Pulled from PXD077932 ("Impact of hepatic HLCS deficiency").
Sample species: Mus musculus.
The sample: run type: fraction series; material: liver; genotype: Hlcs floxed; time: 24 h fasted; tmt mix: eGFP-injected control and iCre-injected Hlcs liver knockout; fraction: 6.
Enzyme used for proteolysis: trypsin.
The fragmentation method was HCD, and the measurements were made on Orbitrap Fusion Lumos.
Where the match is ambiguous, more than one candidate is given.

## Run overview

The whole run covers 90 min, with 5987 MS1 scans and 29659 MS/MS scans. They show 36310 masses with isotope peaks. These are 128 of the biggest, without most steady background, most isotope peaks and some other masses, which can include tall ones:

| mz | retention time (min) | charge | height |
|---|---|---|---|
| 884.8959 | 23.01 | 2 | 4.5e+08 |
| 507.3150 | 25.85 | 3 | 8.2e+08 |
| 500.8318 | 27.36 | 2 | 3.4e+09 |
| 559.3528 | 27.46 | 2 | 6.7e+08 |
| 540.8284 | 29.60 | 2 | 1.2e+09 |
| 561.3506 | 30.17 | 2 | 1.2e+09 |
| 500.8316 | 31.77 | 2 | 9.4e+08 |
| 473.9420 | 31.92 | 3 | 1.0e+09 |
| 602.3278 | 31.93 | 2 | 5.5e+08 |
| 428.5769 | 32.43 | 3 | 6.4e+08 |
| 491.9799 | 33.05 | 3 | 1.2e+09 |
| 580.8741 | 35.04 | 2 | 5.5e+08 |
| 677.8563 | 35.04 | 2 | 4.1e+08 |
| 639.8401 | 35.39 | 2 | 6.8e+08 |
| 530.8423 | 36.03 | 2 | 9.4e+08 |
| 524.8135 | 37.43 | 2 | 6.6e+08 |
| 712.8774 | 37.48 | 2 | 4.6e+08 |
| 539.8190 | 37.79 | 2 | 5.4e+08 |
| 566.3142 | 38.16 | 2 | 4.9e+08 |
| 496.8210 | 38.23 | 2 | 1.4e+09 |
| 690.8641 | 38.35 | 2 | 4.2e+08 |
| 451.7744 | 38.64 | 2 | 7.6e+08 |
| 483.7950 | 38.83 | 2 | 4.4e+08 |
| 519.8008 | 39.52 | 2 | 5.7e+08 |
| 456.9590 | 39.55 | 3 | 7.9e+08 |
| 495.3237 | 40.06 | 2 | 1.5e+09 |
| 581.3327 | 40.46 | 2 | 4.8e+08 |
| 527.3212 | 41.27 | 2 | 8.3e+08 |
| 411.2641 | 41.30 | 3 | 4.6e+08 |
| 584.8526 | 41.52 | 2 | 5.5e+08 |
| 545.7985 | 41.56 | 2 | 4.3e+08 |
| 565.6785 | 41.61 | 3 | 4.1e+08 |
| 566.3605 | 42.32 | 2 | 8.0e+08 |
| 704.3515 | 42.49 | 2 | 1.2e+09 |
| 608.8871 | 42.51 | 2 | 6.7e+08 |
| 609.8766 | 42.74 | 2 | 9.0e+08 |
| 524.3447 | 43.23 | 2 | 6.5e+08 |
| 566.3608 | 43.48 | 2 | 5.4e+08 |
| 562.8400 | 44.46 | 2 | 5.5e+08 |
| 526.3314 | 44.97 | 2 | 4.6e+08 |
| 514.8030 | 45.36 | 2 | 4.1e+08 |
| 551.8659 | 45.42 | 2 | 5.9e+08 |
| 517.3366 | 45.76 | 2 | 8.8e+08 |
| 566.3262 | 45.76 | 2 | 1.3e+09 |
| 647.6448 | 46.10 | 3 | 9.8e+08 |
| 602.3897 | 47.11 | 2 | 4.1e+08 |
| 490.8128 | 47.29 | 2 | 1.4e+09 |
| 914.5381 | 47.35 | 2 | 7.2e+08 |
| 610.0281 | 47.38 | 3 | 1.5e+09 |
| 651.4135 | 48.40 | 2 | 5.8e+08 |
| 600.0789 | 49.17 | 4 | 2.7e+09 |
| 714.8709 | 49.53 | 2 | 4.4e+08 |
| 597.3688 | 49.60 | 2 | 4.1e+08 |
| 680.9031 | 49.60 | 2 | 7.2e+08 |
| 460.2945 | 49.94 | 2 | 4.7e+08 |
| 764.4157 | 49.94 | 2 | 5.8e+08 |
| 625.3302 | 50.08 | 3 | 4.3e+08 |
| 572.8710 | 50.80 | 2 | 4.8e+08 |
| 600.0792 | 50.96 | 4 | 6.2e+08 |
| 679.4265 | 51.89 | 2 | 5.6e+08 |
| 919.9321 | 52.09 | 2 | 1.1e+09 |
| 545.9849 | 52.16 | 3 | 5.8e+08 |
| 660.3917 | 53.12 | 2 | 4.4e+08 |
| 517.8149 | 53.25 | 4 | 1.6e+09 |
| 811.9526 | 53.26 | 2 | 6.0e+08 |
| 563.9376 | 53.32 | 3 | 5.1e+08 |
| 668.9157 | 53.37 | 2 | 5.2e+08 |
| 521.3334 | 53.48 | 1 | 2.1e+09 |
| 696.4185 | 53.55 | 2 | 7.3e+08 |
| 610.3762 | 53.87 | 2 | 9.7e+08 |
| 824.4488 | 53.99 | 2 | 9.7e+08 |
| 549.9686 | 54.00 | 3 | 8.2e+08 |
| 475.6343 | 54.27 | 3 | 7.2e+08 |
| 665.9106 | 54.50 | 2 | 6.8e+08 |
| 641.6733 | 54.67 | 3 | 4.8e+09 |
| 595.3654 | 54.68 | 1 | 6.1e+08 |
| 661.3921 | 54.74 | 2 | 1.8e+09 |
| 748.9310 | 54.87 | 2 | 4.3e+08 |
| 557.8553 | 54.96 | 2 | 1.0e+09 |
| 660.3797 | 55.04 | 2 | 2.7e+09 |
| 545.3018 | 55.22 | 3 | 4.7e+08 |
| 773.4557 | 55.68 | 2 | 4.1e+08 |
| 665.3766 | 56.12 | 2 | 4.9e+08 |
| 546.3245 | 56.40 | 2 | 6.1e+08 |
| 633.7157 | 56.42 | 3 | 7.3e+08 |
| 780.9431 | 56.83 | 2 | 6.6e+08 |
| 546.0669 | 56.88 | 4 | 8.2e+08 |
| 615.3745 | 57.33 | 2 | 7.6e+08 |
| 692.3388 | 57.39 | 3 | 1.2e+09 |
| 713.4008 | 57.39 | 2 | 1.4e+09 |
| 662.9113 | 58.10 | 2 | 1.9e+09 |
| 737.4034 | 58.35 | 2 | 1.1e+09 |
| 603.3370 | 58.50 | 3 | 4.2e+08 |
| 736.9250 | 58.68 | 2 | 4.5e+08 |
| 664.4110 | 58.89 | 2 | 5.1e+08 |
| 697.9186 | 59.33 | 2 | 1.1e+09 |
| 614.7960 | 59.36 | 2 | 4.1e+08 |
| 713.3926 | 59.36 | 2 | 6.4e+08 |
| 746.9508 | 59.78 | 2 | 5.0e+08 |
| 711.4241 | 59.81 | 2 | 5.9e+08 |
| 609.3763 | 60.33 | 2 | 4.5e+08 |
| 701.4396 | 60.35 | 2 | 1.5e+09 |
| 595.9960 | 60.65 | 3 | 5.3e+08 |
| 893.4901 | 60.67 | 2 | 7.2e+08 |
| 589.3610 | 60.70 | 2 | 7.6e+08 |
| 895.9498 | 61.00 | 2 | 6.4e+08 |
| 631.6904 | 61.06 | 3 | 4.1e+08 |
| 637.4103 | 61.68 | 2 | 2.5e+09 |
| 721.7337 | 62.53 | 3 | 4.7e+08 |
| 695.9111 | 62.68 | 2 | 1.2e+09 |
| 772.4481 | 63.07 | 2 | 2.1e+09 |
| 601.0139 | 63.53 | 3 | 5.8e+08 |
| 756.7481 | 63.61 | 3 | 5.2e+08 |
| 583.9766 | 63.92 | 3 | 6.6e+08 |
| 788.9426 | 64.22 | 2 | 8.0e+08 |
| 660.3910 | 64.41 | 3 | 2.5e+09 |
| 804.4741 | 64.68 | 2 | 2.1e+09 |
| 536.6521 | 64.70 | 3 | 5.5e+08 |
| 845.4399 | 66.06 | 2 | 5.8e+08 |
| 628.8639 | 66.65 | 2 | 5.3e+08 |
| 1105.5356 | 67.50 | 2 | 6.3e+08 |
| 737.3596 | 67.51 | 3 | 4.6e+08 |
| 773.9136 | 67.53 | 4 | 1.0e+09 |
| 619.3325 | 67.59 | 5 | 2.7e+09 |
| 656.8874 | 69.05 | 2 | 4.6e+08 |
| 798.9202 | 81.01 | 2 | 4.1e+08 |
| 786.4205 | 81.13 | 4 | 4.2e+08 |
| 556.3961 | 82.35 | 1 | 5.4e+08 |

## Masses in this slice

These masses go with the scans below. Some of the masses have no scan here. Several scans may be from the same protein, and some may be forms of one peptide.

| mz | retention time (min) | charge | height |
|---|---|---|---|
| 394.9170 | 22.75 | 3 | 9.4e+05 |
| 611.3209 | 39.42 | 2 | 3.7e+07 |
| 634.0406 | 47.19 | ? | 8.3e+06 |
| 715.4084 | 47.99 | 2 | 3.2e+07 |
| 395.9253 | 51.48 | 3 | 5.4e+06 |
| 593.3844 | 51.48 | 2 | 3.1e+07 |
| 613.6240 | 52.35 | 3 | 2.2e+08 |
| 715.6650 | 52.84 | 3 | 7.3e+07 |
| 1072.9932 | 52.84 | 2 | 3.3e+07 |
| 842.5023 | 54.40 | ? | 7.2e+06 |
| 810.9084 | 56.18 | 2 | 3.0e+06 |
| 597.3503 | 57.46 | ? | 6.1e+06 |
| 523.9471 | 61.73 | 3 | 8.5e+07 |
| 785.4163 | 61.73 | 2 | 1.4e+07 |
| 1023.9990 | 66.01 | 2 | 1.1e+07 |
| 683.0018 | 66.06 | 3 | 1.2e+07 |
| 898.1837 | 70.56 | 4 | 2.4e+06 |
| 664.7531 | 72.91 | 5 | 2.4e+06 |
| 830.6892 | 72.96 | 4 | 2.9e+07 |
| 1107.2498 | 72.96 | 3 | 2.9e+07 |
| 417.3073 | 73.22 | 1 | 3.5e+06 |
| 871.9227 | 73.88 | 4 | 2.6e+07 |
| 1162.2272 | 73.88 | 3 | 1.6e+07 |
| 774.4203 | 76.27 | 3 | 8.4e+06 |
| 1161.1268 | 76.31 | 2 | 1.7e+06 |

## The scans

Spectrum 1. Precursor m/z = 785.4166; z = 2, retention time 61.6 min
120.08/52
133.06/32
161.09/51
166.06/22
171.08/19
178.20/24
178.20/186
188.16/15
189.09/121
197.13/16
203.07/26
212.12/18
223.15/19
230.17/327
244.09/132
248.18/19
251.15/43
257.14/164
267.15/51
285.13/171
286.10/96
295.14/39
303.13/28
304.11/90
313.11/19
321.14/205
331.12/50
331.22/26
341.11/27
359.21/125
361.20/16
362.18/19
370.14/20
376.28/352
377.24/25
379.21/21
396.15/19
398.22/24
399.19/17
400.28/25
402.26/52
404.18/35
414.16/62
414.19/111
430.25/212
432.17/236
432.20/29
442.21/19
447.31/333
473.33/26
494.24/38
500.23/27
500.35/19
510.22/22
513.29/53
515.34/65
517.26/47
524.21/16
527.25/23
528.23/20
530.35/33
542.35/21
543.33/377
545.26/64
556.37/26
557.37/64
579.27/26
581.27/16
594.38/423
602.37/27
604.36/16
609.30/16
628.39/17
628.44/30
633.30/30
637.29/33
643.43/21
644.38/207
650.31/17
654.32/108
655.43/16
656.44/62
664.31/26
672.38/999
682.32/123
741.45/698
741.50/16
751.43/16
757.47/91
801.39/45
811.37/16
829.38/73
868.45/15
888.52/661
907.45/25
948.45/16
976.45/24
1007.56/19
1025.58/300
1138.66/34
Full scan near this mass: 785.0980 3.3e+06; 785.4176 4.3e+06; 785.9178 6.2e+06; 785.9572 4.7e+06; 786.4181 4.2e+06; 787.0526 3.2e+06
Best candidate: TSDQIHFFFAK(+229.16)
ID confidence: 99%
From: Antithrombin-III (Serpinc1, P32261)
Peak annotations: imm F at 120.08 | a2 at 161.09 | b2-H2O at 171.08 | b2 at 189.09 | SD internal at 203.07 | IH-CO internal at 223.15 | intact tag at 230.17 | DQ internal at 244.09 | IH internal at 251.15 | HF-CO internal at 257.14 | FF-CO internal at 267.15 | HF internal at 285.13 | b3-H2O at 286.10 | FF internal at 295.14 | b3 at 304.11 | SDQ-H2O internal at 313.11 | SDQ internal at 331.12 | y1 at 376.28 | QIH internal at 379.21 | IHF internal at 398.22 | a4 at 404.18 | b4-H2O at 414.16 | b4 at 432.17 | HFF internal at 432.20 | FFF internal at 442.21 | y2 at 447.31 | DQIH internal at 494.24 | y6^2 at 513.29 | a5 at 517.26 | b5-H2O at 527.25 | b5-NH3 at 528.23 | b5 at 545.26 | HFFF internal at 579.27 | y3 at 594.38 | a6 at 654.32 | b6-H2O at 664.31 | b6 at 682.32 | y4 at 741.45 | a7 at 801.39 | b7-H2O at 811.37 | b7 at 829.38 | y5 at 888.52 | a8 at 948.45 | b8 at 976.45 | y6 at 1025.58 | y7 at 1138.66

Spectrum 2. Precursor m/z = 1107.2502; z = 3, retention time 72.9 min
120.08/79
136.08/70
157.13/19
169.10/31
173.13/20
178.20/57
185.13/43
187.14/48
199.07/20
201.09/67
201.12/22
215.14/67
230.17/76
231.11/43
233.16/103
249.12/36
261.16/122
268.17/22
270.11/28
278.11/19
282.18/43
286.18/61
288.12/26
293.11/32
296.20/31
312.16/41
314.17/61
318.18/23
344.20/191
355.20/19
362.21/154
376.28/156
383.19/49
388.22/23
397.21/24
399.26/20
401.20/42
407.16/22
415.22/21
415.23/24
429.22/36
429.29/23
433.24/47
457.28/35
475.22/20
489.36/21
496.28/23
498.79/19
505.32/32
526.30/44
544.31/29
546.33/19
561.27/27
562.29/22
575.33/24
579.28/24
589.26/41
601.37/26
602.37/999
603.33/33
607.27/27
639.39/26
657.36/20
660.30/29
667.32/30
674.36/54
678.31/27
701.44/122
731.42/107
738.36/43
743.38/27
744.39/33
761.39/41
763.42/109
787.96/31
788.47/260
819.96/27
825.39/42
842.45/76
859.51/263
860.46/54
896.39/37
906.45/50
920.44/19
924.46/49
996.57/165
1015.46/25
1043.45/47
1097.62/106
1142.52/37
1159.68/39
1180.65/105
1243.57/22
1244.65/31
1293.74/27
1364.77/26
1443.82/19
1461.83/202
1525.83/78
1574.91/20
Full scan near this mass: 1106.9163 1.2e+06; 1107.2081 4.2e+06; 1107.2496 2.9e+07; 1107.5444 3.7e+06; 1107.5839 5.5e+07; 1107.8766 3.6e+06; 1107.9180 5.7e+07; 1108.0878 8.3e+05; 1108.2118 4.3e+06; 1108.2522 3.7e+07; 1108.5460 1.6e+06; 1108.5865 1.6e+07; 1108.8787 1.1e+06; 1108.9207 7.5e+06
Best candidate: LFTLAESLGGYESLAELPAIM(+15.99)THASVPEK(+229.16)
ID confidence: 98%
From: Cystathionine gamma-lyase (Cth, Q8VCN5)
Peak annotations: imm F at 120.08 | imm Y at 136.08 | LA-CO internal at 157.13 | PA internal at 169.10 | SL-CO internal at 173.13 | LA internal at 185.13 | TL-CO internal at 187.14 | AE internal at 201.09 | SL internal at 201.12 | TL internal at 215.14 | intact tag at 230.17 | FT-H2O internal at 231.11 | a2 at 233.16 | FT internal at 249.12 | b2 at 261.16 | TLA-H2O internal at 268.17 | AES-H2O internal at 270.11 | GGY internal at 278.11 | LPA internal at 282.18 | TLA internal at 286.18 | AES internal at 288.12 | YE internal at 293.11 | LAE internal at 314.17 | b3-H2O at 344.20 | ASVP internal at 355.20 | b3 at 362.21 | y1 at 376.28 | LAES internal at 401.20 | GGYE internal at 407.16 | TLAE internal at 415.22 | PAIM(+15.99) internal at 429.22 | FTLA internal at 433.24 | b4-H2O at 457.28 | y7^2 at 498.79 | y2 at 505.32 | b5 at 546.33 | y3 at 602.37 | b6-H2O at 657.36 | PAIM(+15.99)TH internal at 667.32 | y4 at 701.44 | y12-CH4SO^2 at 731.42 | b7-H2O at 744.39 | y12^2 at 763.42 | y13-CH4SO^2 at 787.96 | y5 at 788.47 | y13^2 at 819.96 | y6 at 859.51 | y7 at 996.57 | y8 at 1097.62 | y9-CH4SO at 1180.65 | y9 at 1244.65 | y10-CH4SO at 1293.74 | y11-CH4SO at 1364.77 | y12-CH4SO at 1461.83 | y12 at 1525.83 | y13-CH4SO at 1574.91

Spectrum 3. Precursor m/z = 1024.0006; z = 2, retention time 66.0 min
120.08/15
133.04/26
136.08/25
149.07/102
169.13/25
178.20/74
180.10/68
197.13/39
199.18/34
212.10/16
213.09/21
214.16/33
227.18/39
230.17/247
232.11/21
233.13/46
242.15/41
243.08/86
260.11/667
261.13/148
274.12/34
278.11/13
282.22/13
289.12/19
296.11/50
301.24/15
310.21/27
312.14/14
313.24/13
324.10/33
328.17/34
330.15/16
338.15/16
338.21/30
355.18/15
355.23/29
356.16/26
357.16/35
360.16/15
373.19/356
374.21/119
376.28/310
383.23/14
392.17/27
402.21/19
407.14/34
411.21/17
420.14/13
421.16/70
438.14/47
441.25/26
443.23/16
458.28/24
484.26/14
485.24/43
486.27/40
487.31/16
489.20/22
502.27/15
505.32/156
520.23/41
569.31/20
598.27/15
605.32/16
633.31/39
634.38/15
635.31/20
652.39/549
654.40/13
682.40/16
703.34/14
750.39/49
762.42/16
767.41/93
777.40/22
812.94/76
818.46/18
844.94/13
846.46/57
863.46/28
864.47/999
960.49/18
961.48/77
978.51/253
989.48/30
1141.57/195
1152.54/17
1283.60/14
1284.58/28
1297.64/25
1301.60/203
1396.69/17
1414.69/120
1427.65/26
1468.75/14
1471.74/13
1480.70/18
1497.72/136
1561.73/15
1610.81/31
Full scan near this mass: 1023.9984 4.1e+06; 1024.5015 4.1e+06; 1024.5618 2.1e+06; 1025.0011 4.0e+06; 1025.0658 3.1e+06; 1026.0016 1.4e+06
Best candidate: MQLIM(+15.99)LC(+57.02)YNPDFEK(+229.16)
ID confidence: 99%
From: Glutathione S-transferase Mu 1 (Gstm1, P10649)
Peak annotations: imm F at 120.08 | imm C(cam) at 133.04 | imm Y at 136.08 | LI-CO internal at 199.18 | NP internal at 212.10 | PD internal at 213.09 | QL-CO internal at 214.16 | LI internal at 227.18 | intact tag at 230.17 | a2 at 232.11 | IM(+15.99)-CO internal at 233.13 | QL internal at 242.15 | b2-NH3 at 243.08 | b2 at 260.11 | IM(+15.99) internal at 261.13 | LC(+57.02) internal at 274.12 | YN internal at 278.11 | C(+57.02)Y-CO internal at 296.11 | C(+57.02)Y internal at 324.10 | b3-H2O at 355.18 | QLI internal at 355.23 | b3-NH3 at 356.16 | PDF internal at 360.16 | b3 at 373.19 | LIM(+15.99) internal at 374.21 | y1 at 376.28 | M(+15.99)LC(+57.02) internal at 421.16 | C(+57.02)YN internal at 438.14 | a4 at 458.28 | b4 at 486.27 | y2-H2O at 487.31 | PDFE internal at 489.20 | QLIM(+15.99) internal at 502.27 | y2 at 505.32 | b5-CH4SO at 569.31 | a5 at 605.32 | b5 at 633.31 | y3-H2O at 634.38 | y3 at 652.39 | b6-CH4SO at 682.40 | y4-NH3 at 750.39 | y4 at 767.41 | y5-H2O at 846.46 | y5 at 864.47 | y6-H2O at 960.49 | y6-NH3 at 961.48 | y6 at 978.51 | y7 at 1141.57 | y8-H2O at 1283.60 | y8-NH3 at 1284.58 | y8 at 1301.60 | y9 at 1414.69 | y10-CH4SO at 1497.72 | y10 at 1561.73 | y11-CH4SO at 1610.81

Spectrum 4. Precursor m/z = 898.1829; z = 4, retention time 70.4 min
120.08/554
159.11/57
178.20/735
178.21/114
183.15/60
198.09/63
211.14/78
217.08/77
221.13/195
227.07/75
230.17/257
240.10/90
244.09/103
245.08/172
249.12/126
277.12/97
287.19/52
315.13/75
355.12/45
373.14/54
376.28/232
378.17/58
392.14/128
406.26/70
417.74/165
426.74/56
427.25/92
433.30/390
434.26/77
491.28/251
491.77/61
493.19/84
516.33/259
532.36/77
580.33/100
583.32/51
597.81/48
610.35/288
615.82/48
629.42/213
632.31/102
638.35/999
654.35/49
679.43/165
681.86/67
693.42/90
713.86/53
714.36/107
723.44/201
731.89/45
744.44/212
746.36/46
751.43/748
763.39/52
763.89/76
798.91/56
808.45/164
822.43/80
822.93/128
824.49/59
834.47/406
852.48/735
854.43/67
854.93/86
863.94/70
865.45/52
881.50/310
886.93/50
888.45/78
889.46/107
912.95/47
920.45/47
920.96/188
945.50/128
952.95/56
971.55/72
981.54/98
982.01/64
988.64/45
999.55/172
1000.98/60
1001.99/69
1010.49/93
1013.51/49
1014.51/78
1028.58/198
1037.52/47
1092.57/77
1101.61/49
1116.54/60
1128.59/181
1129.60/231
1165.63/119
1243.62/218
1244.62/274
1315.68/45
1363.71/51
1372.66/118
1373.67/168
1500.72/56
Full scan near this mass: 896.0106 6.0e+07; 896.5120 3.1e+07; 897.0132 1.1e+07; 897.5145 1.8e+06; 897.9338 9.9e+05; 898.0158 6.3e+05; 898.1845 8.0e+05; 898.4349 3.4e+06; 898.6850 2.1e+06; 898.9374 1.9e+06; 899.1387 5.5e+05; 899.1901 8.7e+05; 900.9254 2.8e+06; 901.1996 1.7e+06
Best candidate: (+229.16)-GFGFITFEDEQSVDQAVNM(+15.99)HFHDIM(+15.99)GK(+229.16)
ID confidence: 99%
From: DAZ-associated protein 1 (Dazap1, Q9JII5)
Peak annotations: imm F at 120.08 | ED-CO internal at 217.08 | TF-CO internal at 221.13 | ED-H2O internal at 227.07 | intact tag at 230.17 | DQ internal at 244.09 | ED internal at 245.08 | TF internal at 249.12 | FE internal at 277.12 | b1 at 287.19 | DQA internal at 315.13 | DEQ-H2O internal at 355.12 | DEQ internal at 373.14 | y1 at 376.28 | TFE internal at 378.17 | FED internal at 392.14 | a2 at 406.26 | y2 at 433.30 | b2 at 434.26 | b3 at 491.28 | TFED internal at 493.19 | y3-CH4SO at 516.33 | y3 at 580.33 | a4 at 610.35 | y4-CH4SO at 629.42 | b4 at 638.35 | y4 at 693.42 | a5 at 723.44 | y5-CH4SO at 744.44 | b5 at 751.43 | y5 at 808.45 | a6 at 824.49 | b6-H2O at 834.47 | b6 at 852.48 | y6-CH4SO at 881.50 | y6 at 945.50 | a7 at 971.55 | b7-H2O at 981.54 | b7 at 999.55 | y15^2 at 1001.99 | y7-CH4SO at 1028.58 | y7 at 1092.57 | b8 at 1128.59 | b8 iso1 at 1129.60 | y8-CH4SO at 1165.63 | b9 at 1243.62 | b9 iso1 at 1244.62 | b10 at 1372.66 | b10 iso1 at 1373.67 | b11 at 1500.72
Probable co-eluting peptide: (+229.16)-GSEEPPVFLEIHYM(+15.99)GSPNATEAPLVFVGK(+229.16), 4+, precursor 898.22. Ions: y3 at 532.36 | b4 at 632.31 | y4 at 679.43 | y7 at 988.64

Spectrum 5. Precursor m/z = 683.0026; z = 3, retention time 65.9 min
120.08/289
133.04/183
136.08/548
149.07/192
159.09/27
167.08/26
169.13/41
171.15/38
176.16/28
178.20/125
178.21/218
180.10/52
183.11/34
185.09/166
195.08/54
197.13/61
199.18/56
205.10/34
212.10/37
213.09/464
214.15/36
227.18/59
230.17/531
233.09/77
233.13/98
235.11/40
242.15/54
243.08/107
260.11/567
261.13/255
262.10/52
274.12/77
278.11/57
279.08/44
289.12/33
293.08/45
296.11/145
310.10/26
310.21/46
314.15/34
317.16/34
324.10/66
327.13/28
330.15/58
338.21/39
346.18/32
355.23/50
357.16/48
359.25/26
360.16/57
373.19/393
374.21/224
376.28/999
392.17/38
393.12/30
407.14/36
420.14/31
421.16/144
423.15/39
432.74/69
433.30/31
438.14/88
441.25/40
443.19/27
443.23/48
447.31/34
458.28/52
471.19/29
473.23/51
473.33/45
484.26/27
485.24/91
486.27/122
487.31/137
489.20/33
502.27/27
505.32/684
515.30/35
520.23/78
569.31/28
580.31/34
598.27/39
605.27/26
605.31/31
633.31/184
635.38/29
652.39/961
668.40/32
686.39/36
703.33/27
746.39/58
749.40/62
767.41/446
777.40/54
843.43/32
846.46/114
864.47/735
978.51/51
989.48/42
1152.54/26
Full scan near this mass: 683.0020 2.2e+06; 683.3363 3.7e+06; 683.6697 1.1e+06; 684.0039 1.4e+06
The same neutral mass as scan 3, in a different charge state and at about the same time. The peaks in common include scan 3's b4, b5, y1, y2, y3, y4, y5 and y6.
Best candidate: MQLIM(+15.99)LC(+57.02)YNPDFEK(+229.16)
ID confidence: 99%
From: Glutathione S-transferase Mu 1 (Gstm1, P10649)
Peak annotations: imm F at 120.08 | imm C(cam) at 133.04 | imm Y at 136.08 | PD-CO internal at 185.09 | LI-CO internal at 199.18 | NP internal at 212.10 | PD internal at 213.09 | QL-CO internal at 214.15 | LI internal at 227.18 | intact tag at 230.17 | IM(+15.99)-CO internal at 233.13 | QL internal at 242.15 | b2-NH3 at 243.08 | b2 at 260.11 | IM(+15.99) internal at 261.13 | LC(+57.02) internal at 274.12 | YN internal at 278.11 | C(+57.02)Y-CO internal at 296.11 | C(+57.02)Y internal at 324.10 | NPD internal at 327.13 | QLI internal at 355.23 | y1-NH3 at 359.25 | PDF internal at 360.16 | b3 at 373.19 | LIM(+15.99) internal at 374.21 | y1 at 376.28 | M(+15.99)LC(+57.02) internal at 421.16 | y5^2 at 432.74 | C(+57.02)YN internal at 438.14 | a4 at 458.28 | b4 at 486.27 | y2-H2O at 487.31 | PDFE internal at 489.20 | QLIM(+15.99) internal at 502.27 | y2 at 505.32 | b5-CH4SO at 569.31 | a5 at 605.31 | b5 at 633.31 | y3 at 652.39 | b6 at 746.39 | y4-H2O at 749.40 | y4 at 767.41 | y5-H2O at 846.46 | y5 at 864.47 | y6 at 978.51

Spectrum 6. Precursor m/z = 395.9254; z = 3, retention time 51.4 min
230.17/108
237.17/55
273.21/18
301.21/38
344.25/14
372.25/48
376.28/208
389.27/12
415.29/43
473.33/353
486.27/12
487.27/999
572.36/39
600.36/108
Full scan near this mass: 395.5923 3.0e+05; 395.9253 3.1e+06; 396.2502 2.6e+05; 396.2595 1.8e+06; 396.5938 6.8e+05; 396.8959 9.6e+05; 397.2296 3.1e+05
Best candidate: (+229.16)-AADILPK(+229.16)
ID confidence: 99%
From: Heat shock protein 75 kDa, mitochondrial (Trap1, Q9CQN1)
Peak annotations: intact tag at 230.17 | y2^2 at 237.17 | a1 at 273.21 | b1 at 301.21 | a2 at 344.25 | b2 at 372.25 | y1 at 376.28 | y2 at 473.33 | b3 at 487.27 | a4 at 572.36 | b4 at 600.36

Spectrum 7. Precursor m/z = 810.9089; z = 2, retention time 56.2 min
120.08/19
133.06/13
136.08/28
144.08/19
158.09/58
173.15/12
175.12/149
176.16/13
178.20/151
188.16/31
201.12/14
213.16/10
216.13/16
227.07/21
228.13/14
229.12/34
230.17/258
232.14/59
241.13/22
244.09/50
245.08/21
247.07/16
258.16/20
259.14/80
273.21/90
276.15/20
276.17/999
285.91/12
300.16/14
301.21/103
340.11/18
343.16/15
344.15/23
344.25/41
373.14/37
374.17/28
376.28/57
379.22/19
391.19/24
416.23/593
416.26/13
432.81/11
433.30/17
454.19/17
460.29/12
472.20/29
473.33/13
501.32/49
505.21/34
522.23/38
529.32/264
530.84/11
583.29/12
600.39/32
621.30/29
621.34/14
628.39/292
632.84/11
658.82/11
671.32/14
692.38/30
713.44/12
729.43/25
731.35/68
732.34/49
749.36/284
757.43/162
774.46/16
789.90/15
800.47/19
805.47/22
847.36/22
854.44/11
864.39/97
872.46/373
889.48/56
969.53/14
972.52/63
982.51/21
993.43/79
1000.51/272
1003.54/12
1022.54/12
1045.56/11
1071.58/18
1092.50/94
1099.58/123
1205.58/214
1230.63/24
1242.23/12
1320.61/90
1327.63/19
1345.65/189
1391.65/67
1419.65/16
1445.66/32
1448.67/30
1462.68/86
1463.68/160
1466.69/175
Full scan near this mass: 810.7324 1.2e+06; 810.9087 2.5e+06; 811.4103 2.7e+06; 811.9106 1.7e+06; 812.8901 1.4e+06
Best candidate: (+229.16)-ADIVEN(+0.98)QVMDTR
ID confidence: 99%
From: Glutathione S-transferase Mu 1 (Gstm1, P10649)
Peak annotations: y1-NH3 at 158.09 | y1 at 175.12 | DI-CO internal at 201.12 | IV internal at 213.16 | EN(+0.98)-H2O internal at 227.07 | QV internal at 228.13 | DI internal at 229.12 | intact tag at 230.17 | N(+0.98)Q internal at 244.09 | EN(+0.98) internal at 245.08 | MD internal at 247.07 | y2-H2O at 258.16 | y2-NH3 at 259.14 | a1 at 273.21 | y2 at 276.17 | b1 at 301.21 | N(+0.98)QV internal at 343.16 | VEN(+0.98) internal at 344.15 | EN(+0.98)Q internal at 373.14 | y3-NH3 at 374.17 | y3 at 391.19 | b2 at 416.23 | VEN(+0.98)Q internal at 472.20 | a3 at 501.32 | y4-NH3 at 505.21 | y4 at 522.23 | b3 at 529.32 | a4 at 600.39 | y5 at 621.30 | b4 at 628.39 | a5 at 729.43 | y6-H2O at 731.35 | y6-NH3 at 732.34 | y6 at 749.36 | b5 at 757.43 | y7-NH3 at 847.36 | b6-H2O at 854.44 | y7 at 864.39 | b6 at 872.46 | a7 at 972.52 | b7-H2O at 982.51 | y8 at 993.43 | b7 at 1000.51 | a8 at 1071.58 | y9 at 1092.50 | b8 at 1099.58 | y10 at 1205.58 | b9 at 1230.63 | y11 at 1320.61 | b10-H2O at 1327.63 | b10 at 1345.65

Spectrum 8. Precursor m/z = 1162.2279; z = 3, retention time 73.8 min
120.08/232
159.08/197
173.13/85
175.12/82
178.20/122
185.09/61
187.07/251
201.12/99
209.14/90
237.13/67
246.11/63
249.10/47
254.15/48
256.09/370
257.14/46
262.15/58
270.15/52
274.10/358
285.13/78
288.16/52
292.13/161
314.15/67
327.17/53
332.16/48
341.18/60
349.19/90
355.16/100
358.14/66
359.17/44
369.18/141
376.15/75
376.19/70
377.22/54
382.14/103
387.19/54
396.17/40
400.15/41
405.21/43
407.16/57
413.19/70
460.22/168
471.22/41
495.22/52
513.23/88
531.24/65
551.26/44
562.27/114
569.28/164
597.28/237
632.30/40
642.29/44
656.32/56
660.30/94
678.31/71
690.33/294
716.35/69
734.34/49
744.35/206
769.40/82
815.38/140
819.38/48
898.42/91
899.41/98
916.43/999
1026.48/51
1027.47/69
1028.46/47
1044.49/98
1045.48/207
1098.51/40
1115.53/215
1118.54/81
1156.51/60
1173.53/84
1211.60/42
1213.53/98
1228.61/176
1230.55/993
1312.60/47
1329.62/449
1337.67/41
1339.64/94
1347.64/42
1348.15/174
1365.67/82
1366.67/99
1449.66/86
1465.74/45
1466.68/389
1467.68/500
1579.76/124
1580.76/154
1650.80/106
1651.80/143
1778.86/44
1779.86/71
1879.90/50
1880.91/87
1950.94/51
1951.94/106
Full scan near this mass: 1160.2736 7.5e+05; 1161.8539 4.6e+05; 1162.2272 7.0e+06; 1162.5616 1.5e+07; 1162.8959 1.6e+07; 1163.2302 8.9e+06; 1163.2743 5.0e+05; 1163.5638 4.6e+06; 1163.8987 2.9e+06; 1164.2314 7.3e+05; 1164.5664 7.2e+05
Best candidate: DASLSGFLPSFQHFATQAIHVGQEPEQWNSR
ID confidence: 99%
From: Cystathionine gamma-lyase (Cth, Q8VCN5)
Peak annotations: imm F at 120.08 | a2 at 159.08 | SL-CO internal at 173.13 | y1 at 175.12 | PS internal at 185.09 | b2 at 187.07 | SL internal at 201.12 | HV-CO internal at 209.14 | HV internal at 237.13 | a3 at 246.11 | b3-H2O at 256.09 | HF-CO internal at 257.14 | y2 at 262.15 | SLS-H2O internal at 270.15 | b3 at 274.10 | HF internal at 285.13 | SLS internal at 288.16 | SGF internal at 292.13 | PSF-H2O internal at 314.15 | PSF internal at 332.16 | QEP internal at 355.16 | y3-NH3 at 359.17 | b4-H2O at 369.18 | y3 at 376.19 | b4 at 387.19 | LSGF internal at 405.21 | FQH internal at 413.19 | PSFQ internal at 460.22 | b6-H2O at 513.23 | b6 at 531.24 | y4 at 562.27 | PSFQH internal at 597.28 | b7-H2O at 660.30 | b7 at 678.31 | y5 at 690.33 | PSFQHF internal at 744.35 | y6 at 819.38 | y7-H2O at 898.42 | y7-NH3 at 899.41 | y7 at 916.43 | y8 at 1045.48 | y9-NH3 at 1156.51 | y9 at 1173.53 | b23-H2O^2 at 1211.60 | y10-NH3 at 1213.53 | y10 at 1230.55 | y11-NH3 at 1312.60 | y11 at 1329.62 | y23^2 at 1347.64 | y12-NH3 at 1449.66 | y12 at 1466.68 | y12 iso1 at 1467.68 | y13 at 1579.76 | y13 iso1 at 1580.76 | y14 at 1650.80 | y14 iso1 at 1651.80 | y15 at 1778.86 | y15 iso1 at 1779.86 | y16 at 1879.90 | y16 iso1 at 1880.91 | y17 at 1950.94 | y17 iso1 at 1951.94

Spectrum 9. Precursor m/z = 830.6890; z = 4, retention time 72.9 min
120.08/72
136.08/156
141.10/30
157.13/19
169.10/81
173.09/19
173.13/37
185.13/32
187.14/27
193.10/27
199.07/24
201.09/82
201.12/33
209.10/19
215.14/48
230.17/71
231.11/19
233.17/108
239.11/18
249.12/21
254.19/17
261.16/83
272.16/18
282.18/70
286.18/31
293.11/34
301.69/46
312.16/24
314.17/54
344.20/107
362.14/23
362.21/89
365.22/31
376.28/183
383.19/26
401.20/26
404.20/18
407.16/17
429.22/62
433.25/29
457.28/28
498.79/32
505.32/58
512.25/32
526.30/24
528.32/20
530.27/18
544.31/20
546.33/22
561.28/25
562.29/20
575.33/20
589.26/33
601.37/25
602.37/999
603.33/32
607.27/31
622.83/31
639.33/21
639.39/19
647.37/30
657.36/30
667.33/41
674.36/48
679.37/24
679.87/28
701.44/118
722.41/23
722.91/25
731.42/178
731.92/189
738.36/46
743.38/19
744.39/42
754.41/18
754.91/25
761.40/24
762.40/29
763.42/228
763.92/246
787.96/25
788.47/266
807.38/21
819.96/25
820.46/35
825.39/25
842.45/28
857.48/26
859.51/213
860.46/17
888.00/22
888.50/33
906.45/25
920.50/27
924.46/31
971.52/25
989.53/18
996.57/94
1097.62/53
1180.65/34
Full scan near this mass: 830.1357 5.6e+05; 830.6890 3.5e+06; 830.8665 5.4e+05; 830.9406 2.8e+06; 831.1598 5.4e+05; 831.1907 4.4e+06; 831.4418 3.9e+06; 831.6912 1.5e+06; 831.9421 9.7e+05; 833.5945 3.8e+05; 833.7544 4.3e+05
The same neutral mass as scan 2, at another charge and at about the same time. Shared peaks include that scan's y4, y5, y6, y7, y7^2, y8, y12^2 and y13^2.
Best candidate: LFTLAESLGGYESLAELPAIM(+15.99)THASVPEK(+229.16)
ID confidence: 99%
From: Cystathionine gamma-lyase (Cth, Q8VCN5)
Peak annotations: imm F at 120.08 | imm Y at 136.08 | PA-CO internal at 141.10 | LA-CO internal at 157.13 | PA internal at 169.10 | AE-CO internal at 173.09 | SL-CO internal at 173.13 | LA internal at 185.13 | TL-CO internal at 187.14 | AE internal at 201.09 | SL internal at 201.12 | HA internal at 209.10 | TL internal at 215.14 | intact tag at 230.17 | FT-H2O internal at 231.11 | a2 at 233.17 | TH internal at 239.11 | FT internal at 249.12 | b2 at 261.16 | SLA internal at 272.16 | LPA internal at 282.18 | TLA internal at 286.18 | YE internal at 293.11 | y3^2 at 301.69 | LAE internal at 314.17 | b3-H2O at 344.20 | b3 at 362.21 | y1 at 376.28 | LAES internal at 401.20 | GGYE internal at 407.16 | PAIM(+15.99) internal at 429.22 | FTLA internal at 433.25 | b4-H2O at 457.28 | y7^2 at 498.79 | y2 at 505.32 | b5-H2O at 528.32 | PAIM(+15.99)T internal at 530.27 | b5 at 546.33 | y3 at 602.37 | y9^2 at 622.83 | y10-CH4SO^2 at 647.37 | b6-H2O at 657.36 | PAIM(+15.99)TH internal at 667.33 | y10^2 at 679.37 | y10^2 iso1 at 679.87 | y4 at 701.44 | y12-CH4SO^2 at 731.42 | y12-CH4SO^2 iso1 at 731.92 | b7-H2O at 744.39 | y12-H2O^2 at 754.41 | y12-H2O^2 iso1 at 754.91 | b7 at 762.40 | y12^2 at 763.42 | y12^2 iso1 at 763.92 | y13-CH4SO^2 at 787.96 | y5 at 788.47 | y13^2 at 819.96 | y13^2 iso1 at 820.46 | b8-H2O at 857.48 | y6 at 859.51 | b10-H2O at 971.52 | b10 at 989.53 | y7 at 996.57 | y8 at 1097.62 | y9-CH4SO at 1180.65

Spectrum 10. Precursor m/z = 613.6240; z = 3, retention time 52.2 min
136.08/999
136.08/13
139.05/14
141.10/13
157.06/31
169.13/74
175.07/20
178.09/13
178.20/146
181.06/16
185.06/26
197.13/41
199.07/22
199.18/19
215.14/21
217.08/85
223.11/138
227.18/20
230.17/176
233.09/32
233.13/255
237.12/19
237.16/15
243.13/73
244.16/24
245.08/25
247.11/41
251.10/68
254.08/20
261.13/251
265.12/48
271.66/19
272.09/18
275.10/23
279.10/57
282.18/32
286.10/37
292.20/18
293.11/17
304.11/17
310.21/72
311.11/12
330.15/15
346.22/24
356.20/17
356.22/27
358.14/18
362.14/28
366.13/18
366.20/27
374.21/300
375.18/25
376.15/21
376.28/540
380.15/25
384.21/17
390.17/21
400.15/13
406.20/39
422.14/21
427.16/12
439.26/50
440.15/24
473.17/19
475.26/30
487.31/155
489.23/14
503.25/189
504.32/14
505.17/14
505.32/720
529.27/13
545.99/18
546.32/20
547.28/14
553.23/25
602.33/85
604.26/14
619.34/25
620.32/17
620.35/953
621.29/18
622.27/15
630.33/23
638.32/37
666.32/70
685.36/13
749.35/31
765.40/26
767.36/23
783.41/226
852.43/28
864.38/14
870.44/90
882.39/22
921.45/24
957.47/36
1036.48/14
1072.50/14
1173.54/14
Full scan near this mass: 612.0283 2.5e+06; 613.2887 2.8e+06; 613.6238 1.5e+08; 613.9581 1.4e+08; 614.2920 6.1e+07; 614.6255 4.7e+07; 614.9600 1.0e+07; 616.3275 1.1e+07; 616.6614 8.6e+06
Best candidate: M(+15.99)LLEYTDSSYDEK(+229.16)
ID confidence: 99%
From: Glutathione S-transferase Mu 1 (Gstm1, P10649)
Peak annotations: imm Y at 136.08 | SS-H2O internal at 157.06 | SS internal at 175.07 | b2-CH4SO at 197.13 | TD-H2O internal at 199.07 | LL-CO internal at 199.18 | LE-CO internal at 215.14 | TD internal at 217.08 | SY-CO internal at 223.11 | LL internal at 227.18 | intact tag at 230.17 | SY-H2O internal at 233.09 | a2 at 233.13 | YT-CO internal at 237.12 | LE internal at 243.13 | y2-H2O^2 at 244.16 | DE internal at 245.08 | YT-H2O internal at 247.11 | SY internal at 251.10 | b2 at 261.13 | YT internal at 265.12 | EY-H2O internal at 275.10 | YD internal at 279.10 | TDS-H2O internal at 286.10 | EY internal at 293.11 | TDS internal at 304.11 | b3-CH4SO at 310.21 | a3 at 346.22 | b3-H2O at 356.20 | LLE internal at 356.22 | YTD-H2O internal at 362.14 | SYD internal at 366.13 | b3 at 374.21 | y1 at 376.28 | YTD internal at 380.15 | LEY internal at 406.20 | b4-CH4SO at 439.26 | a4 at 475.26 | y2-H2O at 487.31 | b4 at 503.25 | y2 at 505.32 | y3-H2O at 602.33 | y3 at 620.35 | a5 at 638.32 | b5 at 666.32 | b6-H2O at 749.35 | y4-H2O at 765.40 | b6 at 767.36 | y4 at 783.41 | y5-H2O at 852.43 | b7-H2O at 864.38 | y5 at 870.44 | b7 at 882.39 | y6 at 957.47 | y7 at 1072.50 | y8 at 1173.54

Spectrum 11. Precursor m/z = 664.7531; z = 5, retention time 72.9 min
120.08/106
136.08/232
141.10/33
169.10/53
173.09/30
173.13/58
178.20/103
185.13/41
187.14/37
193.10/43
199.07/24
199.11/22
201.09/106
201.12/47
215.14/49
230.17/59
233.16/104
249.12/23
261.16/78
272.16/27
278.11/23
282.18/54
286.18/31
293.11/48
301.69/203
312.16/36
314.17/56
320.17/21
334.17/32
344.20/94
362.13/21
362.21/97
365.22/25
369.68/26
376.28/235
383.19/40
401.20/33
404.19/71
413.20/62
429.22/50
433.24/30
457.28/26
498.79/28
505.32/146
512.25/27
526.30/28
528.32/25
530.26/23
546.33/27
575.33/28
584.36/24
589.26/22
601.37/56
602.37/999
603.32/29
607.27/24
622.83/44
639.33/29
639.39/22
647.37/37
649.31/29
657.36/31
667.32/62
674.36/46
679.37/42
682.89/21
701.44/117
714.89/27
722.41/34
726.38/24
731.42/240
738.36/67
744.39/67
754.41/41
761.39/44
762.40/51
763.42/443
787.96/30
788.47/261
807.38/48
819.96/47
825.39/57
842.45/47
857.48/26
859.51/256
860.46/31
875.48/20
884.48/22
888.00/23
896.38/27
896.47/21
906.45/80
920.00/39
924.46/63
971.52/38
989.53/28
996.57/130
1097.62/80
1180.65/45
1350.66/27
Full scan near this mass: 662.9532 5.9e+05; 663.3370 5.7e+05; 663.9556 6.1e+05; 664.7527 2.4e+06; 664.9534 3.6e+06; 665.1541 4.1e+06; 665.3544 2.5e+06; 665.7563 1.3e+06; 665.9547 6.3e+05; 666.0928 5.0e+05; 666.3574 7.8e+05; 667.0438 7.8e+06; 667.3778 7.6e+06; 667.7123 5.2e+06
Same neutral mass as scan 2, at another charge and at about the same time. Shared peaks include that scan's y4, y5, y6, y7, y7^2, y8, y12^2 and y13^2.
Best candidate: LFTLAESLGGYESLAELPAIM(+15.99)THASVPEK(+229.16)
ID confidence: 99%
From: Cystathionine gamma-lyase (Cth, Q8VCN5)
Peak annotations: imm F at 120.08 | imm Y at 136.08 | PA-CO internal at 141.10 | PA internal at 169.10 | AE-CO internal at 173.09 | SL-CO internal at 173.13 | LA internal at 185.13 | TL-CO internal at 187.14 | AE internal at 201.09 | SL internal at 201.12 | TL internal at 215.14 | intact tag at 230.17 | a2 at 233.16 | FT internal at 249.12 | b2 at 261.16 | SLA internal at 272.16 | GGY internal at 278.11 | LPA internal at 282.18 | TLA internal at 286.18 | YE internal at 293.11 | y3^2 at 301.69 | LAE internal at 314.17 | b3-H2O at 344.20 | b3 at 362.21 | y1 at 376.28 | LAES internal at 401.20 | SVPE internal at 413.20 | PAIM(+15.99) internal at 429.22 | FTLA internal at 433.24 | b4-H2O at 457.28 | y7^2 at 498.79 | y2 at 505.32 | b5-H2O at 528.32 | PAIM(+15.99)T internal at 530.26 | b5 at 546.33 | y3-H2O at 584.36 | y3 at 602.37 | y9^2 at 622.83 | y10-CH4SO^2 at 647.37 | b6-H2O at 657.36 | PAIM(+15.99)TH internal at 667.32 | y10^2 at 679.37 | y11-CH4SO^2 at 682.89 | y4 at 701.44 | y11^2 at 714.89 | y12-CH4SO^2 at 731.42 | b7-H2O at 744.39 | y12-H2O^2 at 754.41 | b7 at 762.40 | y12^2 at 763.42 | y13-CH4SO^2 at 787.96 | y5 at 788.47 | y13^2 at 819.96 | b8-H2O at 857.48 | y6 at 859.51 | b8 at 875.48 | y14^2 at 884.48 | y15-CH4SO^2 at 888.00 | y15^2 at 920.00 | b10-H2O at 971.52 | b10 at 989.53 | y7 at 996.57 | y8 at 1097.62 | y9-CH4SO at 1180.65 | b13-H2O at 1350.66

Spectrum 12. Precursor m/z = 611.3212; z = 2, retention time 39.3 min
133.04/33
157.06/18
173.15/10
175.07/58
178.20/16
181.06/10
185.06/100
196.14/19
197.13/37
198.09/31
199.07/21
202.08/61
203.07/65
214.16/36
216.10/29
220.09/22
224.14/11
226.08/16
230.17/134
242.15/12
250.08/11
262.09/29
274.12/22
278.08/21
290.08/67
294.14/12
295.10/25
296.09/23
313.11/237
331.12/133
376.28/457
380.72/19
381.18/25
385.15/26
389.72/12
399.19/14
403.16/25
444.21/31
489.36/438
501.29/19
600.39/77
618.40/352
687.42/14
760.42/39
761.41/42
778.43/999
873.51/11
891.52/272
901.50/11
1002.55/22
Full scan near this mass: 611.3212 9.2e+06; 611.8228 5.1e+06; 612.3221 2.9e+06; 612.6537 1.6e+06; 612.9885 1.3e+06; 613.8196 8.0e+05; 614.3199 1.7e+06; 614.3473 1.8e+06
Best candidate: no confident match

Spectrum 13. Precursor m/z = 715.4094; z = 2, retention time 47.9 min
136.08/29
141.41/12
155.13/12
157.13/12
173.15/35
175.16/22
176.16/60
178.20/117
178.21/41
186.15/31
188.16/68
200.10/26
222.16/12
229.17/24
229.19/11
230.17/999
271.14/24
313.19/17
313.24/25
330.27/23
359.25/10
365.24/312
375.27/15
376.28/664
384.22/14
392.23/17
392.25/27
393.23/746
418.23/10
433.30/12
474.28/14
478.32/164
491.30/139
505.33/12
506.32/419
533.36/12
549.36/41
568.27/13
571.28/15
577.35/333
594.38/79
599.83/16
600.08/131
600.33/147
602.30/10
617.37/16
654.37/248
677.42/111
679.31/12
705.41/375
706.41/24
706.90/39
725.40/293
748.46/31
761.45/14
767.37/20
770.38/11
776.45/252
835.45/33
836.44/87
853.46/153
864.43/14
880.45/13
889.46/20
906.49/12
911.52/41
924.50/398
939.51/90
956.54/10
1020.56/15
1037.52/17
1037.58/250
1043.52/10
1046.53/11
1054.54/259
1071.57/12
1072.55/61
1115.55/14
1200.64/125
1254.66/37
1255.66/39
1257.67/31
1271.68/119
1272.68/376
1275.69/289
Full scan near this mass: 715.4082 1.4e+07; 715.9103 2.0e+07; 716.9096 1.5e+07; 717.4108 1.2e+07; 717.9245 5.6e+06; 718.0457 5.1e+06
Best candidate: (+229.16)-YIAQAYDK(+229.16)
ID confidence: 99%
From: Heat shock protein 75 kDa, mitochondrial (Trap1, Q9CQN1)
Peak annotations: imm Y at 136.08 | AQ internal at 200.10 | intact tag at 230.17 | AQA internal at 271.14 | IAQ internal at 313.19 | y1-NH3 at 359.25 | a1 at 365.24 | y1 at 376.28 | IAQA internal at 384.22 | b1 at 393.23 | y5-H2O^2 at 418.23 | y2-NH3 at 474.28 | a2 at 478.32 | y2 at 491.30 | b2 at 506.32 | a3 at 549.36 | b3 at 577.35 | y3 at 654.37 | a4 at 677.42 | b4 at 705.41 | prec-H2O^2 at 706.41 | prec-NH3^2 at 706.90 | y4 at 725.40 | a5 at 748.46 | b5 at 776.45 | y5-H2O at 835.45 | y5-NH3 at 836.44 | y5 at 853.46 | y6-H2O at 906.49 | a6 at 911.52 | y6 at 924.50 | b6 at 939.51 | y7-NH3 at 1020.56 | b7-NH3 at 1037.52 | y7 at 1037.58 | b7 at 1054.54

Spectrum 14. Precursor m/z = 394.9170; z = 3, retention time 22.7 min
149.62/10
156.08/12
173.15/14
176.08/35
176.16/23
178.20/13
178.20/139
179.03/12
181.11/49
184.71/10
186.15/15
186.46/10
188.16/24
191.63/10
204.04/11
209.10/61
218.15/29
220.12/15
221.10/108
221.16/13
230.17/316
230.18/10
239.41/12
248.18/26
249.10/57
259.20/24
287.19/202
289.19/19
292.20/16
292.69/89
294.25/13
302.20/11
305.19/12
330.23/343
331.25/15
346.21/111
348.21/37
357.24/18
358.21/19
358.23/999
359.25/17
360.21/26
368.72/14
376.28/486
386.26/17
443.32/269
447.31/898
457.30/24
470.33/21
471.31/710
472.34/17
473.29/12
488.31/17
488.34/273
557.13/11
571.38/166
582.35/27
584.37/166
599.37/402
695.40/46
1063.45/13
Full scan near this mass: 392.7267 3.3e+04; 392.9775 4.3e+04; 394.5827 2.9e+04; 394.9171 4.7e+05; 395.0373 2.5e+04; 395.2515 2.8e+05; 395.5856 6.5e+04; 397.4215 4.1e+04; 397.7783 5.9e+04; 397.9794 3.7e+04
Best candidate: (+229.16)-GALQHAK(+229.16)
ID confidence: 99%
From: Cystathionine gamma-lyase (Cth, Q8VCN5)
Peak annotations: HA-CO internal at 181.11 | HA internal at 209.10 | intact tag at 230.17 | a1 at 259.20 | b1 at 287.19 | y3^2 at 292.69 | a2 at 330.23 | y4-NH3^2 at 348.21 | b2 at 358.23 | y1-NH3 at 359.25 | b5-NH3^2 at 360.21 | b5^2 at 368.72 | y1 at 376.28 | a3 at 443.32 | y2 at 447.31 | b3 at 471.31 | a4 at 571.38 | b4-NH3 at 582.35 | y3 at 584.37 | b4 at 599.37 | y4-NH3 at 695.40

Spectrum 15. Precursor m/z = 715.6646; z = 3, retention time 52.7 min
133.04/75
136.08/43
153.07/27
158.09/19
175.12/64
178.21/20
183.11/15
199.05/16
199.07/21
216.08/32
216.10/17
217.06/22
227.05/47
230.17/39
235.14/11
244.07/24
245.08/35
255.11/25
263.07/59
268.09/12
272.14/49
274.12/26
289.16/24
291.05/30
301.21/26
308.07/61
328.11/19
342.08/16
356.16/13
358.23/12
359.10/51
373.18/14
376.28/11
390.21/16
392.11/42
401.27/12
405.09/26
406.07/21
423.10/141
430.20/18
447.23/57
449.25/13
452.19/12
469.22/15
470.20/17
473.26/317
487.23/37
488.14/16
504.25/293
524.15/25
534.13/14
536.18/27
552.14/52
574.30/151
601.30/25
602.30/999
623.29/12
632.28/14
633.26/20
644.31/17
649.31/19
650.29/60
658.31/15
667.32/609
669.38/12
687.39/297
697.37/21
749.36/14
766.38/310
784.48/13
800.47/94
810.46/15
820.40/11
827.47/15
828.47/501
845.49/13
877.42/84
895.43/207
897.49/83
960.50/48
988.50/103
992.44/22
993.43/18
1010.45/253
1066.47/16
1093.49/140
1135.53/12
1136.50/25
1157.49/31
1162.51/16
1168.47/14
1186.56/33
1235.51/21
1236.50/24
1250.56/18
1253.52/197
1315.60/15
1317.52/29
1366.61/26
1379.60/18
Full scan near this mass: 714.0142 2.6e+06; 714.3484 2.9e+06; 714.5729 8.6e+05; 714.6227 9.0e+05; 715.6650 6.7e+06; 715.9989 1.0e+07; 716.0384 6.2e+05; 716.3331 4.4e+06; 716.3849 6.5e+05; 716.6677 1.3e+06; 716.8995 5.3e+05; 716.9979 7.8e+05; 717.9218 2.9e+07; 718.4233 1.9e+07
Best candidate: (+229.16)-AGDEIIC(+57.02)M(+15.99)DEVYGGTNR
ID confidence: 99%
From: Cystathionine gamma-lyase (Cth, Q8VCN5)
Peak annotations: imm C(cam) at 133.04 | imm Y at 136.08 | y1-NH3 at 158.09 | y1 at 175.12 | TN internal at 216.10 | intact tag at 230.17 | DE internal at 245.08 | M(+15.99)D internal at 263.07 | y2-NH3 at 272.14 | IC(+57.02) internal at 274.12 | y2 at 289.16 | b1 at 301.21 | C(+57.02)M(+15.99) internal at 308.07 | b2 at 358.23 | y3-NH3 at 373.18 | y3 at 390.21 | M(+15.99)DE internal at 392.11 | C(+57.02)M(+15.99)D internal at 423.10 | y4-NH3 at 430.20 | y4 at 447.23 | b3 at 473.26 | y5-NH3 at 487.23 | y5 at 504.25 | IC(+57.02)M(+15.99)D internal at 536.18 | C(+57.02)M(+15.99)DE internal at 552.14 | a4 at 574.30 | b4 at 602.30 | y6-H2O at 649.31 | y6-NH3 at 650.29 | y6 at 667.32 | b5-H2O at 697.37 | y7-NH3 at 749.36 | y7 at 766.38 | a6 at 800.47 | b6-H2O at 810.46 | b6 at 828.47 | y8-H2O at 877.42 | y8 at 895.43 | a7 at 960.50 | b7 at 988.50 | y9-H2O at 992.44 | y9-NH3 at 993.43 | y9 at 1010.45 | y10-CH4SO at 1093.49 | b8 at 1135.53 | y10 at 1157.49 | b9-CH4SO at 1186.56 | b9 at 1250.56 | y11-CH4SO at 1253.52 | b10-CH4SO at 1315.60 | y11 at 1317.52 | y12-CH4SO at 1366.61 | b10 at 1379.60

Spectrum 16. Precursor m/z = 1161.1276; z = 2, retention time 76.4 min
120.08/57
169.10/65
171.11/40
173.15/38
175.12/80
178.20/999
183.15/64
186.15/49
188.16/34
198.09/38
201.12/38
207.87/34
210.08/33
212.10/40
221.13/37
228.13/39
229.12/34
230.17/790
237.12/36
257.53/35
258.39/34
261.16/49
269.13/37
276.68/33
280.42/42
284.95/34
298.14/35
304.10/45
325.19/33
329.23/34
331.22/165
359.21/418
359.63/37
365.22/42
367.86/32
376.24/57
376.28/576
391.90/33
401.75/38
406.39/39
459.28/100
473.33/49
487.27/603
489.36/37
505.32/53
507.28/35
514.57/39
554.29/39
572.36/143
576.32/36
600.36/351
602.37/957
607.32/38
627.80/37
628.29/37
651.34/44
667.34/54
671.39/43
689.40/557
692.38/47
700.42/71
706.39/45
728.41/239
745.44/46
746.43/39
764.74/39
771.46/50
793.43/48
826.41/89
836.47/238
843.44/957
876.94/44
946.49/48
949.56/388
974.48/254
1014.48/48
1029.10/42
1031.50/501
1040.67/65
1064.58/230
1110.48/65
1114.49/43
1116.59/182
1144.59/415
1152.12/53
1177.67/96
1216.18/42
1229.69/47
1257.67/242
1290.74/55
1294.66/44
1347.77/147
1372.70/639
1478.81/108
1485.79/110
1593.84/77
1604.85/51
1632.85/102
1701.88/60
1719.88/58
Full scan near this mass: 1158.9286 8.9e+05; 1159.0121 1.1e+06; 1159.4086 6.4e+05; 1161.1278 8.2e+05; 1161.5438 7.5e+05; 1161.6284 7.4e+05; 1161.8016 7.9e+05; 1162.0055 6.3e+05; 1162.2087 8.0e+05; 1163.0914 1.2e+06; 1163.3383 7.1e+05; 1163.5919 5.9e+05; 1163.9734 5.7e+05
Best candidate: (+229.16)-EQLQDMGLIDLFSPEK(+229.16)
ID confidence: 99%
From: Antithrombin-III (Serpinc1, P32261)
Peak annotations: imm F at 120.08 | GL internal at 171.11 | ID-CO internal at 201.12 | ID internal at 229.12 | intact tag at 230.17 | LF internal at 261.16 | DMG internal at 304.10 | a1 at 331.22 | b1 at 359.21 | y1 at 376.28 | a2 at 459.28 | b2 at 487.27 | y2 at 505.32 | a3 at 572.36 | b3 at 600.36 | y3 at 602.37 | y4-H2O at 671.39 | y4 at 689.40 | a4 at 700.42 | b4 at 728.41 | b5-NH3 at 826.41 | y5 at 836.47 | b5 at 843.44 | a6 at 946.49 | y6 at 949.56 | b6 at 974.48 | b7-NH3 at 1014.48 | b7 at 1031.50 | y7 at 1064.58 | a8 at 1116.59 | b8 at 1144.59 | prec-H2O^2 at 1152.12 | y8 at 1177.67 | b9 at 1257.67 | y10 at 1347.77 | b10 at 1372.70 | y11 at 1478.81 | b11 at 1485.79 | y12 at 1593.84 | a12 at 1604.85 | b12 at 1632.85 | b13-H2O at 1701.88 | b13 at 1719.88

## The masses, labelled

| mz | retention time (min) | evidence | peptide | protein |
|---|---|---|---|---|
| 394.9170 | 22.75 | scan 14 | (+229.16)-GALQHAK(+229.16) | Cth |
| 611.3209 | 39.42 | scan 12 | unknown | - |
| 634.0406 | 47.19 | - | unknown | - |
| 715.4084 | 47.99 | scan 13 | (+229.16)-YIAQAYDK(+229.16) | Trap1 |
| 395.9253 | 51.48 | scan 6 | (+229.16)-AADILPK(+229.16) | Trap1 |
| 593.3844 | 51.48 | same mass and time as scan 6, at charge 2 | (+229.16)-AADILPK(+229.16) | Trap1 |
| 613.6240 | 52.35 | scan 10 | M(+15.99)LLEYTDSSYDEK(+229.16) | Gstm1 |
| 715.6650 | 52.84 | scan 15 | (+229.16)-AGDEIIC(+57.02)M(+15.99)DEVYGGTNR | Cth |
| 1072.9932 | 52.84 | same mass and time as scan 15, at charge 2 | (+229.16)-AGDEIIC(+57.02)M(+15.99)DEVYGGTNR | Cth |
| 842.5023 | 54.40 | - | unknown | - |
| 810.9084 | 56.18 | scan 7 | (+229.16)-ADIVEN(+0.98)QVMDTR | Gstm1 |
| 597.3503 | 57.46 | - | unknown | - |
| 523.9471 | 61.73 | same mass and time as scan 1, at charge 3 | TSDQIHFFFAK(+229.16) | Serpinc1 |
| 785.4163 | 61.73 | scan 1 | TSDQIHFFFAK(+229.16) | Serpinc1 |
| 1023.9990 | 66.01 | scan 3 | MQLIM(+15.99)LC(+57.02)YNPDFEK(+229.16) | Gstm1 |
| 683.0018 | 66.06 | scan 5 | MQLIM(+15.99)LC(+57.02)YNPDFEK(+229.16) | Gstm1 |
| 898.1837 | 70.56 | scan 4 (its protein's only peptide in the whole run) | (+229.16)-GFGFITFEDEQSVDQAVNM(+15.99)HFHDIM(+15.99)GK(+229.16) | Dazap1 (rests on one peptide) |
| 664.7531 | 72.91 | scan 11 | LFTLAESLGGYESLAELPAIM(+15.99)THASVPEK(+229.16) | Cth |
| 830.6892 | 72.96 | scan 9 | LFTLAESLGGYESLAELPAIM(+15.99)THASVPEK(+229.16) | Cth |
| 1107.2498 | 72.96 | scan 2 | LFTLAESLGGYESLAELPAIM(+15.99)THASVPEK(+229.16) | Cth |
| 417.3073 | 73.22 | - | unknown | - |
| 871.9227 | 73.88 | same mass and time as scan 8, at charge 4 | DASLSGFLPSFQHFATQAIHVGQEPEQWNSR | Cth |
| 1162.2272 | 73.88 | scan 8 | DASLSGFLPSFQHFATQAIHVGQEPEQWNSR | Cth |
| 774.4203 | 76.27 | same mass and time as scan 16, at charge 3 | (+229.16)-EQLQDMGLIDLFSPEK(+229.16) | Serpinc1 |
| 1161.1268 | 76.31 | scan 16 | (+229.16)-EQLQDMGLIDLFSPEK(+229.16) | Serpinc1 |

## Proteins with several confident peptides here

- Scans 1 and 16: 2 peptides of Antithrombin-III (Serpinc1, P32261). These scans cover residues 148-158 and 366-381 of its 465 residues.
- Scans 2, 8, 9, 11, 14 and 15: 4 peptides of Cystathionine gamma-lyase (Cth, Q8VCN5). These scans cover residues 4-34, 102-118, 319-325 and 333-361 of its 398 residues.
- Scans 3, 5, 7 and 10: 3 peptides of Glutathione S-transferase Mu 1 (Gstm1, P10649). These scans cover residues 19-31 and 97-122 of its 218 residues.
- Scans 6 and 13: 2 peptides of Heat shock protein 75 kDa, mitochondrial (Trap1, Q9CQN1). These scans cover residues 319-326 and 378-384 of its 706 residues.